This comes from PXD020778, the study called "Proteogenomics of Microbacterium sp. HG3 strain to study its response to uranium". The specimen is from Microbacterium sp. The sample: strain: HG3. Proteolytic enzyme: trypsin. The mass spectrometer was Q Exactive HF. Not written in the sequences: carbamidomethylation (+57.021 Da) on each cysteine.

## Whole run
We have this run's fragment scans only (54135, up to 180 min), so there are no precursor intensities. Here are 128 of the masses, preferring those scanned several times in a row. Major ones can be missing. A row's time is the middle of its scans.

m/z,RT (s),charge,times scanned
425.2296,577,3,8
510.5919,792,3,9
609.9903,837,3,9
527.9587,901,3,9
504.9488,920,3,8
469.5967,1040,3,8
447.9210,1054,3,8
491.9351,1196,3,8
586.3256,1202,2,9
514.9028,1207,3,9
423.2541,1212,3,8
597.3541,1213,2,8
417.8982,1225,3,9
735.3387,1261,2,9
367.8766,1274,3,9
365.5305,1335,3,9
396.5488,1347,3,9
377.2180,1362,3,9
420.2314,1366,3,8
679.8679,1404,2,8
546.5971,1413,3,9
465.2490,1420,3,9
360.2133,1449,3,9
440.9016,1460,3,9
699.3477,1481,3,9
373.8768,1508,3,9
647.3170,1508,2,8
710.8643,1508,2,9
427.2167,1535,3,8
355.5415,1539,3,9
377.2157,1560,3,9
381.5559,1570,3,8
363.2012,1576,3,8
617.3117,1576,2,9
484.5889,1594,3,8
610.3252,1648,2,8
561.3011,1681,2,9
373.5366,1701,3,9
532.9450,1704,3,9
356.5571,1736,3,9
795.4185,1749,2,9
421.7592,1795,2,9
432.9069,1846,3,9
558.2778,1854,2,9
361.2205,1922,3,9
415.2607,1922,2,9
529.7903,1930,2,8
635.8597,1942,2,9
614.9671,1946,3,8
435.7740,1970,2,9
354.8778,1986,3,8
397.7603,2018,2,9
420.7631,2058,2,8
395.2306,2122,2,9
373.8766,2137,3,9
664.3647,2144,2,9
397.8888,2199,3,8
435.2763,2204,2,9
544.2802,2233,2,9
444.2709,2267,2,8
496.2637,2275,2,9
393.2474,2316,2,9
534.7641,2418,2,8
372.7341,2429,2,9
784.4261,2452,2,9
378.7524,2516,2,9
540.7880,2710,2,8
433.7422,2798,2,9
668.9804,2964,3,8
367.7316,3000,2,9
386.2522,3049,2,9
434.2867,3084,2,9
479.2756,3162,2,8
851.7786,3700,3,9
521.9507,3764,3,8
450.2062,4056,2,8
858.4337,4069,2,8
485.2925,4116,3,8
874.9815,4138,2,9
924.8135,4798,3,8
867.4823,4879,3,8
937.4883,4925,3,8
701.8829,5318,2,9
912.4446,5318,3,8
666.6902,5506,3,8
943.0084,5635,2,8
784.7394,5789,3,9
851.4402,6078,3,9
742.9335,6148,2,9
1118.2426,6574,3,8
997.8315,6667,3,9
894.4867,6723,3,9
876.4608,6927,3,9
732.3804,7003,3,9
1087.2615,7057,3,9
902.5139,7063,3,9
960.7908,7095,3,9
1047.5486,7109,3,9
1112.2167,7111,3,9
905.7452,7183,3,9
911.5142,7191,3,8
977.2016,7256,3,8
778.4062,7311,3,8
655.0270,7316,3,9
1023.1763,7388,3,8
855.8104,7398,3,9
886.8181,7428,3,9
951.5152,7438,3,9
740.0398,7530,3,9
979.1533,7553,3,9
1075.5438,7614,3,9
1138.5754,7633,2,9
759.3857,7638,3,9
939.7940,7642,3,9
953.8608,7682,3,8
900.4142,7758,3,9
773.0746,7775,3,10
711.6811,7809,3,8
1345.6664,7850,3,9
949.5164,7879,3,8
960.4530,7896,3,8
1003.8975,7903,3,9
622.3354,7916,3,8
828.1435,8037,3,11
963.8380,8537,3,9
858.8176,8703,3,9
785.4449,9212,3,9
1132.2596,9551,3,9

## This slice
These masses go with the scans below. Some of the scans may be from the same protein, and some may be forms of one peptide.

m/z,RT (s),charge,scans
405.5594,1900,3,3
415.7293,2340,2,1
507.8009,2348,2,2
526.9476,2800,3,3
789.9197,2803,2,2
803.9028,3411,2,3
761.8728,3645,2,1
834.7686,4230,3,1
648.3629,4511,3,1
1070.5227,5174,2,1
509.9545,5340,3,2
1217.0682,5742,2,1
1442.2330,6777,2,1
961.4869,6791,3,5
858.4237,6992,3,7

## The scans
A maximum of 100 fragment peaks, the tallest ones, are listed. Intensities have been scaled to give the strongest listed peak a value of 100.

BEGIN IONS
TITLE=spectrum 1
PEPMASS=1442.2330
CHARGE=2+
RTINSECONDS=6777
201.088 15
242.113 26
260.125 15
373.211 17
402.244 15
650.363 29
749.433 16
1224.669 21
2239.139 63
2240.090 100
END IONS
Fragment ions: 201.088 internal AE, 242.113 b3-H2O, 260.125 b3, 373.211 b4, 402.244 y3, 650.363 y5, 749.433 y6, 1224.669 y10, 2239.139 y20
Proposed sequence: STAIAEAPADTTEETGIQSFIVTFNIR with an M+1 precursor (very likely, 90%)

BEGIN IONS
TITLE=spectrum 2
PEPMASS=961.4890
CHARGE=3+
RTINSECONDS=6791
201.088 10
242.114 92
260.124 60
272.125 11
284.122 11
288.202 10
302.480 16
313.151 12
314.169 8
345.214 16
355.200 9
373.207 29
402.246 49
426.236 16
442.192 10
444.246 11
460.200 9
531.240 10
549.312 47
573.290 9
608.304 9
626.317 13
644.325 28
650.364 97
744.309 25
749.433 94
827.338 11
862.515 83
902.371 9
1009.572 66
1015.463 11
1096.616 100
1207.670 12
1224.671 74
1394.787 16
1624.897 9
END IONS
Fragment ions: 201.088 internal AE, 242.114 b3-H2O, 260.124 b3, 272.125 internal AEA, 284.122 internal PAD, 288.202 y2, 314.169 internal IAE, 345.214 a4, 355.200 b4-H2O, 373.207 b4, 402.246 y3, 426.236 b5-H2O, 444.246 b5, 549.312 y4, 573.290 b6, 626.317 b7-H2O, 644.325 b7, 650.364 y5, 749.433 y6, 862.515 y7, 1009.572 y8, 1096.616 y9, 1224.671 y10, 1394.787 y12
Proposed sequence: STAIAEAPADTTEETGIQSFIVTFNIR (near certain, 99%)

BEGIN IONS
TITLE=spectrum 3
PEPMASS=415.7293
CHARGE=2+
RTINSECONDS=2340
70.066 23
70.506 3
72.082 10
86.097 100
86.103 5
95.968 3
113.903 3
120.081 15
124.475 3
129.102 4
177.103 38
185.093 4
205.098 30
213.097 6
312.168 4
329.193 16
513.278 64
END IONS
Fragment ions: 70.066 P immonium, 86.097 L/I immonium, 120.081 F immonium, 177.103 a2, 185.093 internal PS, 205.098 b2, 312.168 y3-NH3, 329.193 y3, 513.278 y5
Proposed sequence: GFLPSPGR (very likely, 90%)
Source protein: biotin carboxylase (MLI01_15450, A0A4Y4B8A4, Microbacterium maritypicum)

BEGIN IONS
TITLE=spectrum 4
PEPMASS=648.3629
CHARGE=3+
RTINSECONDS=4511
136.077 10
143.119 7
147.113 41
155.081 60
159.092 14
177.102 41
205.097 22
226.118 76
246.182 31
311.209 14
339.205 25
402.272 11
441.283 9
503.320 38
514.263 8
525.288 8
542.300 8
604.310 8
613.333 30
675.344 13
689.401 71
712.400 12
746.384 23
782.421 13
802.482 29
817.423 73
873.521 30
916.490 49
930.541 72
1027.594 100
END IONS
Fragment ions: 147.113 y1, 155.081 internal PG, 159.092 W immonium, 177.102 a2, 205.097 b2, 226.118 internal PGA, 246.182 y2, 339.205 internal AAVP, 402.272 y4, 503.320 y5, 604.310 b6, 675.344 b7, 689.401 y6, 746.384 b8, 802.482 y7, 817.423 b9, 873.521 y8, 916.490 b10, 930.541 y9, 1027.594 y10
Proposed sequence: GFVGDKAAAVPGALWTGVVK (toss-up, 50%) or GFVGDKAAAVPGAIWTGVVK (toss-up, 50%)
Source protein: Protoporphyrinogen oxidase (F6W70_01310, A0AAD3ZYL8, Microbacterium maritypicum)

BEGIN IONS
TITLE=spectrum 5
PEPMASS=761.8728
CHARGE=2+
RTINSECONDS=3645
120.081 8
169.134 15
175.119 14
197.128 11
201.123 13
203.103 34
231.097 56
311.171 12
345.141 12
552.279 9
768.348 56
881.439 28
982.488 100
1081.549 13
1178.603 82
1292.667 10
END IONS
Fragment ions: 120.081 F immonium, 169.134 internal PV-CO, 175.119 y1, 197.128 internal PV, 201.123 internal VT, 203.103 a2, 231.097 b2, 311.171 internal NPV, 345.141 b3, 552.279 y4, 768.348 y6, 881.439 y7, 982.488 y8, 1081.549 y9, 1178.603 y10, 1292.667 y11
Proposed sequence: TENPVTLSETFER (near certain, 99%)
Source protein: Magnesium transport protein CorA (corA, A0AAJ5VAY1, Microbacterium maritypicum)

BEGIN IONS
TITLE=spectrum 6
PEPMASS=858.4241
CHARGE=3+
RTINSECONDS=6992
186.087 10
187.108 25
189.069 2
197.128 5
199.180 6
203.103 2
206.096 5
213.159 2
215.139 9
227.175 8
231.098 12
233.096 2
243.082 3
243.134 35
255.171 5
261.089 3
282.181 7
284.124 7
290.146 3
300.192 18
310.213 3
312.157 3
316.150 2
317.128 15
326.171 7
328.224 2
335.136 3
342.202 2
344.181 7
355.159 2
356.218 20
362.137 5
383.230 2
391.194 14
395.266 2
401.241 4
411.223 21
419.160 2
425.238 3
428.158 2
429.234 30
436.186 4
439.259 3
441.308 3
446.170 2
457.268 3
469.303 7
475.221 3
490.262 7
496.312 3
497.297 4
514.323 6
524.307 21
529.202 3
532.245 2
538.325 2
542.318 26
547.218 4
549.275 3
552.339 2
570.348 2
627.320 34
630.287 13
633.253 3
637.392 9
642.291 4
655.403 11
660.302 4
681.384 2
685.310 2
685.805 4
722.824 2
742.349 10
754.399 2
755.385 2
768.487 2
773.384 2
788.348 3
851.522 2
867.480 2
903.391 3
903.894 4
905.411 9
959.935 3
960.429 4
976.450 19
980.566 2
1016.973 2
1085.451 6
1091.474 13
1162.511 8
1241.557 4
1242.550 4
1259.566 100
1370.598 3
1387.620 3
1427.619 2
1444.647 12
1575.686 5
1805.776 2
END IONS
Fragment ions: 186.087 internal GQ, 187.108 b2, 189.069 internal MG, 197.128 internal LT-H2O, 199.180 internal LI-CO, 203.103 internal TE-CO, 213.159 internal VI, 215.139 internal LT, 227.175 internal LI, 231.098 internal TE, 233.096 internal EM-CO, 243.082 internal EM-H2O, 243.134 internal IE, 261.089 internal EM, 282.181 b3-H2O, 284.124 internal PAD, 290.146 y2, 300.192 b3, 310.213 internal ILT-H2O, 316.150 internal VTD, 317.128 internal MGQ, 326.171 internal LTE-H2O, 328.224 internal ILT, 342.202 internal VIE, 344.181 internal LTE, 355.159 internal PADA, 356.218 internal IEL, 362.137 internal TEM, 391.194 y3, 401.241 a4, 411.223 b4-H2O, 419.160 internal TEMG, 429.234 b4, 441.308 internal LILT, 446.170 internal EMGQ, 457.268 internal ILTE, 469.303 internal IELI, 475.221 internal LTEM, 490.262 y4, 514.323 a5, 524.307 b5-H2O, 542.318 b5, 627.320 y5, 630.287 y11 2+, 633.253 internal PADAYD, 637.392 b6-H2O, 655.403 b6, 685.310 y12-H2O 2+, 685.805 y12-NH3 2+, 722.824 y13 2+, 742.349 y6, 768.487 b7, 788.348 y14 2+, 851.522 b8-H2O, 903.391 y16 2+, 903.894 y16 2+ M+1, 905.411 y7, 959.935 y17 2+, 960.429 y17 2+ M+1, 976.450 y8, 980.566 b9-H2O, 1091.474 y9, 1162.511 y10, 1241.557 y11-H2O, 1242.550 y11-NH3, 1259.566 y11, 1370.598 y12-NH3, 1387.620 y12, 1427.619 y13-NH3, 1444.647 y13, 1575.686 y14, 1805.776 y16
Proposed sequence: SVIELILTEMGQPADAYDHVTDR (near certain, 99%)

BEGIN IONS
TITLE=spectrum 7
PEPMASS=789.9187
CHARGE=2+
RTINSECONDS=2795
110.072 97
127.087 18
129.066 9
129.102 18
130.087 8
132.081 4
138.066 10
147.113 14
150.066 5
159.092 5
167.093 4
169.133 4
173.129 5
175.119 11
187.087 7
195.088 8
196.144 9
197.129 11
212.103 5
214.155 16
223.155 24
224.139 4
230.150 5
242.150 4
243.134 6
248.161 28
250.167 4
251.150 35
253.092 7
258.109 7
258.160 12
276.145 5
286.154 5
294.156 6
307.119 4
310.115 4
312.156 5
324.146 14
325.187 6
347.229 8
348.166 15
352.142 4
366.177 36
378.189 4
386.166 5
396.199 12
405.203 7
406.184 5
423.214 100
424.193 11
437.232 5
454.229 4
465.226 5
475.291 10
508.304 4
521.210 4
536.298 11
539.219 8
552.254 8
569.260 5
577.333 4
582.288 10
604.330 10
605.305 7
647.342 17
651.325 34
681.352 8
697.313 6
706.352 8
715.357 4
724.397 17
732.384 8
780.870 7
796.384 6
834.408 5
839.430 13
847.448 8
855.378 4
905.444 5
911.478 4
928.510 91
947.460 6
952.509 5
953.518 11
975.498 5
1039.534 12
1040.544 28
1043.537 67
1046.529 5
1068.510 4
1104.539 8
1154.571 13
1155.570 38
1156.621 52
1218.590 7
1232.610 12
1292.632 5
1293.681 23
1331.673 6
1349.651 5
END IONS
Fragment ions: 110.072 H immonium, 129.102 y1-H2O, 130.087 y1-NH3, 147.113 y1, 159.092 W immonium, 169.133 internal PV-CO, 197.129 internal PV, 223.155 internal HL-CO, 230.150 y2-H2O, 248.161 y2, 251.150 internal HL, 258.109 internal QE, 258.160 a2, 286.154 b2, 312.156 internal DPV, 324.146 internal WH, 325.187 internal PVQ, 347.229 y3, 366.177 internal HLD, 386.166 internal QEQ, 405.203 b3-H2O, 423.214 b3, 437.232 internal WHL, 454.229 internal PVQE, 475.291 y4, 508.304 a4, 536.298 b4, 552.254 internal WHLD, 582.288 internal PVQEQ, 604.330 y5, 647.342 y11 2+, 651.325 b5, 681.352 internal PVQEQV, 715.357 y6-NH3, 732.384 y6, 847.448 b7, 911.478 y8-NH3, 928.510 y8, 975.498 b8, 1043.537 y9, 1104.539 b9, 1156.621 y10, 1232.610 b10, 1293.681 y11, 1331.673 b11
Proposed sequence: VWHLDPVQEQVTK (near certain, 99%)
Source protein: Protoporphyrinogen oxidase (F6W70_01310, A0AAD3ZYL8, Microbacterium maritypicum)

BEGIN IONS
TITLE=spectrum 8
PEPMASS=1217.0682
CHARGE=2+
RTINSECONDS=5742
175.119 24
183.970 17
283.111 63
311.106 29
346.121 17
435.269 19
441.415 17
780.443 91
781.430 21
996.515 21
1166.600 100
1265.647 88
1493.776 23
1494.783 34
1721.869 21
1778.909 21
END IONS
Fragment ions: 175.119 y1, 283.111 a2, 311.106 b2, 435.269 y3, 780.443 y6, 1166.600 y10, 1265.647 y11, 1493.776 y13, 1494.783 y13 M+1
Proposed sequence: M(+15.99)YSEEGNLDIVGNNTPTFFLR (very likely, 90%)

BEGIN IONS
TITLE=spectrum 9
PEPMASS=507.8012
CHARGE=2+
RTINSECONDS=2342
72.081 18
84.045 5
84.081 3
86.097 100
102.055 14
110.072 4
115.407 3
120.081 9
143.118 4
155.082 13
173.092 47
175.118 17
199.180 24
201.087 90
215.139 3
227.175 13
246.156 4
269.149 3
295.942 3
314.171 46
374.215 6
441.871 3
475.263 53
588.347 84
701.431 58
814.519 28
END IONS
Fragment ions: 84.045 E-H2O immonium, 86.097 L/I immonium, 102.055 E immonium, 173.092 a2, 175.118 y1, 199.180 internal LL-CO, 201.087 b2, 215.139 internal IT, 227.175 internal LL, 246.156 y2, 314.171 b3, 374.215 y3, 475.263 y4, 588.347 y5, 701.431 y6, 814.519 y7
Proposed sequence: AELLITQAR (near certain, 99%)
Source protein: Chaperone protein DnaK (dnaK_1, A0A4Y4B509, Microbacterium maritypicum)

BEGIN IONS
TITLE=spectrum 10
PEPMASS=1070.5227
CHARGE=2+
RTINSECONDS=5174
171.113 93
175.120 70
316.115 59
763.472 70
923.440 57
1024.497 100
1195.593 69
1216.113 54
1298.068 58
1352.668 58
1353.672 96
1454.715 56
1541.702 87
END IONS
Fragment ions: 171.113 b2, 175.120 y1, 316.115 internal DEA, 923.440 y7, 1024.497 y8, 1352.668 y12, 1353.672 y12 M+1
Proposed sequence: AVLDEASTGTGLTSFAEWQR with an M+1 precursor (very likely, 90%)

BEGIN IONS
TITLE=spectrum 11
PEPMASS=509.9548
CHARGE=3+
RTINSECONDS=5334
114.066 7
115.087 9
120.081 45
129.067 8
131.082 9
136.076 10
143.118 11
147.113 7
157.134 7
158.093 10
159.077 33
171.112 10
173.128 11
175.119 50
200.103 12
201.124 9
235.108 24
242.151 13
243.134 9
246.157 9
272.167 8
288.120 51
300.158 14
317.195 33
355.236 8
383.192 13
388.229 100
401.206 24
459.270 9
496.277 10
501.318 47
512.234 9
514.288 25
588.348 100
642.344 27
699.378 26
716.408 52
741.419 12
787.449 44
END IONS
Fragment ions: 131.082 a2, 143.118 internal VA-CO, 158.093 y1-NH3, 159.077 b2, 171.112 internal VA, 173.128 internal SL-CO, 175.119 y1, 200.103 internal AQ, 201.124 internal SL, 242.151 internal LQ, 243.134 internal EL, 246.157 y2, 288.120 b3, 300.158 internal GEL, 317.195 y3, 355.236 internal LLQ, 383.192 b4-H2O, 388.229 y4, 401.206 b4, 496.277 b5-H2O, 501.318 y5, 514.288 b5, 588.348 y6, 642.344 b6, 699.378 y7-NH3, 716.408 y7, 741.419 b7, 787.449 y8
Proposed sequence: TGELLQVAQSLAAAR (near certain, 99%)
Source protein: Chaperone protein DnaK (dnaK_1, A0A4Y4B509, Microbacterium maritypicum)

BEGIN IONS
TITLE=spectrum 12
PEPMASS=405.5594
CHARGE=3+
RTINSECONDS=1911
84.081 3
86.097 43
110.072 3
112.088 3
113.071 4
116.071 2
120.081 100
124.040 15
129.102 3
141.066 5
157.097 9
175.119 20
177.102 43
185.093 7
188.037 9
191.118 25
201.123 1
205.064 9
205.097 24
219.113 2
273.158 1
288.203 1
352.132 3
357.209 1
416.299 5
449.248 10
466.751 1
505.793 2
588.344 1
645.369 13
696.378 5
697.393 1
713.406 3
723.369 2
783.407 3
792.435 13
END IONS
Fragment ions: 86.097 L/I immonium, 112.088 R-NH3 immonium, 120.081 F immonium, 157.097 internal PS-CO, 175.119 y1, 177.102 a2, 185.093 internal PS, 205.097 b2, 357.209 y6 2+, 449.248 y8 2+, 505.793 y9 2+, 696.378 y6-NH3, 713.406 y6, 783.407 y7-NH3
Proposed sequence: GFLPSPGRVER (very likely, 90%)
Source protein: biotin carboxylase (MLI01_15450, A0A4Y4B8A4, Microbacterium maritypicum)

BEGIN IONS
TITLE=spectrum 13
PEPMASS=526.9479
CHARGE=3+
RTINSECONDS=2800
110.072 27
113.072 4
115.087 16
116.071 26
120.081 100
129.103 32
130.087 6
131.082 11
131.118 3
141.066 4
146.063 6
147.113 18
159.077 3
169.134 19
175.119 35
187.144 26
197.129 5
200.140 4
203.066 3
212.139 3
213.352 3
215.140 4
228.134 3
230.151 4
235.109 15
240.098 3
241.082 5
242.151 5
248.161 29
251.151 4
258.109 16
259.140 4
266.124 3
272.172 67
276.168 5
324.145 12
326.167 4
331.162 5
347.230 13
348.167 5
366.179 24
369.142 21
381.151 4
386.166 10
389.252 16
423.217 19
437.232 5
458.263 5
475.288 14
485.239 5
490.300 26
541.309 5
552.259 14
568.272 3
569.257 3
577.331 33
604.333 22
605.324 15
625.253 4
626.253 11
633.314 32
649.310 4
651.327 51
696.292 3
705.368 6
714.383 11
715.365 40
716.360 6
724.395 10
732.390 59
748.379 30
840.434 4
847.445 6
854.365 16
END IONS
The same neutral mass as scan 7, in a different charge state and at about the same time. Recurring here: that scan's b5, b7, y1, y2, y3, y4, y5 and y6.
Fragment ions: 110.072 H immonium, 116.071 y2-NH3 2+, 129.103 y1-H2O, 130.087 y1-NH3, 147.113 y1, 230.151 y2-H2O, 248.161 y2, 326.167 b5 2+, 347.230 y3, 366.179 internal HLD, 386.166 internal QEQ, 423.217 b3, 437.232 internal WHL, 458.263 y4-NH3, 475.288 y4, 485.239 internal VQEQ, 552.259 internal WHLD, 604.333 y5, 633.314 b5-H2O, 651.327 b5, 714.383 y6-H2O, 715.365 y6-NH3, 732.390 y6, 748.379 b6, 847.445 b7
Proposed sequence: VWHLDPVQEQVTK (near certain, 99%)
Source protein: Protoporphyrinogen oxidase (F6W70_01310, A0AAD3ZYL8, Microbacterium maritypicum)
Apparently also in the isolation window: GTAGHDSIDFSTLTR [z=3] - 159.077 b2, 175.119 y1, 276.168 y2, 389.252 y3, 490.300 y4, 577.331 y5, 626.253 b7, 724.395 y6, 854.365 b9

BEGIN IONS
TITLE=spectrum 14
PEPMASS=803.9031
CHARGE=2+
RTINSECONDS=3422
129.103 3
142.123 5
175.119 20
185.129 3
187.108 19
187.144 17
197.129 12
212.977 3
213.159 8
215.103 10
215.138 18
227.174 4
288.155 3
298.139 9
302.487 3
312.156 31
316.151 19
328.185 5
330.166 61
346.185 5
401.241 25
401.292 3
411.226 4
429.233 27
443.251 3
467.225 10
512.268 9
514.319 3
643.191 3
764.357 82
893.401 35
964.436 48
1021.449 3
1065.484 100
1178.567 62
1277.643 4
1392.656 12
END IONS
Fragment ions: 175.119 y1, 187.108 internal DV-CO, 187.144 a2, 197.129 b2-H2O, 213.159 internal VL, 215.103 internal DV, 215.138 b2, 298.139 internal AEP, 312.156 b3-H2O, 316.151 internal TDV, 328.185 internal DVL, 330.166 b3, 401.241 a4, 411.226 b4-H2O, 429.233 b4, 467.225 y3, 764.357 y6, 893.401 y7, 964.436 y8, 1065.484 y9, 1178.567 y10, 1277.643 y11, 1392.656 y12
Proposed sequence: LTDVLTAEPAEYER (near certain, 99%)
Source protein: D-inositol 3-phosphate glycosyltransferase (F6W70_00955, A0AAD3X2S0, Microbacterium maritypicum)

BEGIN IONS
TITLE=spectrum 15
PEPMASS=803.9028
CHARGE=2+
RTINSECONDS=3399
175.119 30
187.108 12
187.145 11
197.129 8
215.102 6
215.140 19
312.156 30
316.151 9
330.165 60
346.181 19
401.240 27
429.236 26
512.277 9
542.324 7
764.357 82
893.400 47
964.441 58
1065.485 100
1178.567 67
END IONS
Same precursor as scan 14 and at about the same time. Recurring here: scan 14's b3, b4, y1, y6, y7, y8, y9 and y10.
Fragment ions: 175.119 y1, 187.108 internal DV-CO, 187.145 a2, 197.129 b2-H2O, 215.102 internal DV, 215.140 b2, 312.156 b3-H2O, 316.151 internal TDV, 330.165 b3, 401.240 a4, 429.236 b4, 542.324 b5, 764.357 y6, 893.400 y7, 964.441 y8, 1065.485 y9, 1178.567 y10
Proposed sequence: LTDVLTAEPAEYER (near certain, 99%)
Source protein: D-inositol 3-phosphate glycosyltransferase (F6W70_00955, A0AAD3X2S0, Microbacterium maritypicum)

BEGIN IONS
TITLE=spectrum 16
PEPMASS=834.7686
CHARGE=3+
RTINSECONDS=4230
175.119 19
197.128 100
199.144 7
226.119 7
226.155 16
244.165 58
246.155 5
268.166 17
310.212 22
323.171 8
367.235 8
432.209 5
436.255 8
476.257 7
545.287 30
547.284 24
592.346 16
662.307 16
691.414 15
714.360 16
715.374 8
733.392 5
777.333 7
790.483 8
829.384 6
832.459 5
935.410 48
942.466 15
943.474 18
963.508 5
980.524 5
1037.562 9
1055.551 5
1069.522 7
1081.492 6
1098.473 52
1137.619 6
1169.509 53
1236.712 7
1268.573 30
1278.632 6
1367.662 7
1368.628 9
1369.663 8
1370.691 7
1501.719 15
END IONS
Fragment ions: 226.155 y2-H2O, 244.165 y2, 268.166 b3, 310.212 internal IPV, 367.235 b4, 476.257 y4, 714.360 y6, 715.374 b14-H2O 2+, 829.384 y7, 942.466 y8, 963.508 b18 2+, 1037.562 y9-H2O, 1055.551 y9, 1369.663 y12
Proposed sequence: GIPVIATNHVMAENILDHTTMPK (very likely, 90%)
Source protein: D-inositol 3-phosphate glycosyltransferase (F6W70_00955, A0AAD3X2S0, Microbacterium maritypicum)
Apparently also in the isolation window: TSKDLPPQIGVVVAYTGDDAETAR [z=3] - 175.119 y1, 246.155 y2, 432.209 b4, 547.284 y5, 662.307 y6, 777.333 y7, 935.410 y9, 1098.473 y10, 1169.509 y11, 1268.573 y12

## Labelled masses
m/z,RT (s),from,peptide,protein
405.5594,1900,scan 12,GFLPSPGRVER,biotin carboxylase (A0A4Y4B8A4)
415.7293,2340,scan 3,GFLPSPGR,biotin carboxylase (A0A4Y4B8A4)
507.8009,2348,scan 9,AELLITQAR,Chaperone protein DnaK (A0A4Y4B509)
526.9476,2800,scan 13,VWHLDPVQEQVTK,Protoporphyrinogen oxidase (A0AAD3ZYL8)
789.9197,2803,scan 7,VWHLDPVQEQVTK,Protoporphyrinogen oxidase (A0AAD3ZYL8)
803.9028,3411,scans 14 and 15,LTDVLTAEPAEYER,D-inositol 3-phosphate glycosyltransferase (A0AAD3X2S0)
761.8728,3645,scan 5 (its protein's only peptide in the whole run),TENPVTLSETFER,corA (rests on one peptide)
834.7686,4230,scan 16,GIPVIATNHVMAENILDHTTMPK,D-inositol 3-phosphate glycosyltransferase (A0AAD3X2S0)
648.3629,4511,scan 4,GFVGDKAAAVPGALWTGVVK (I or L uncertain),Protoporphyrinogen oxidase (A0AAD3ZYL8)
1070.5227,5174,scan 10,AVLDEASTGTGLTSFAEWQR with an M+1 precursor,-
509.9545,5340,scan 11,TGELLQVAQSLAAAR,Chaperone protein DnaK (A0A4Y4B509)
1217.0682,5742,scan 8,M(+15.99)YSEEGNLDIVGNNTPTFFLR,-
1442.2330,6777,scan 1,STAIAEAPADTTEETGIQSFIVTFNIR with an M+1 precursor,-
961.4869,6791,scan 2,STAIAEAPADTTEETGIQSFIVTFNIR,-
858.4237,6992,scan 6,SVIELILTEMGQPADAYDHVTDR,-

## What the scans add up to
- Scans 3 and 12: 2 peptides of biotin carboxylase (MLI01_15450, A0A4Y4B8A4, Microbacterium maritypicum). These scans cover residues 354-364 of its 579 residues.
- Scans 4, 7 and 13: 2 peptides of Protoporphyrinogen oxidase (F6W70_01310, A0AAD3ZYL8, Microbacterium maritypicum). These scans cover residues 36-48 and 51-70 of its 150 residues.
- Scans 9 and 11: 2 peptides of Chaperone protein DnaK (dnaK_1, A0A4Y4B509, Microbacterium maritypicum). These scans cover residues 559-567 and 583-597 of its 621 residues.
- Scans 14, 15 and 16: 2 peptides of D-inositol 3-phosphate glycosyltransferase (F6W70_00955, A0AAD3X2S0, Microbacterium maritypicum). These scans cover residues 143-165 and 365-378 of its 410 residues.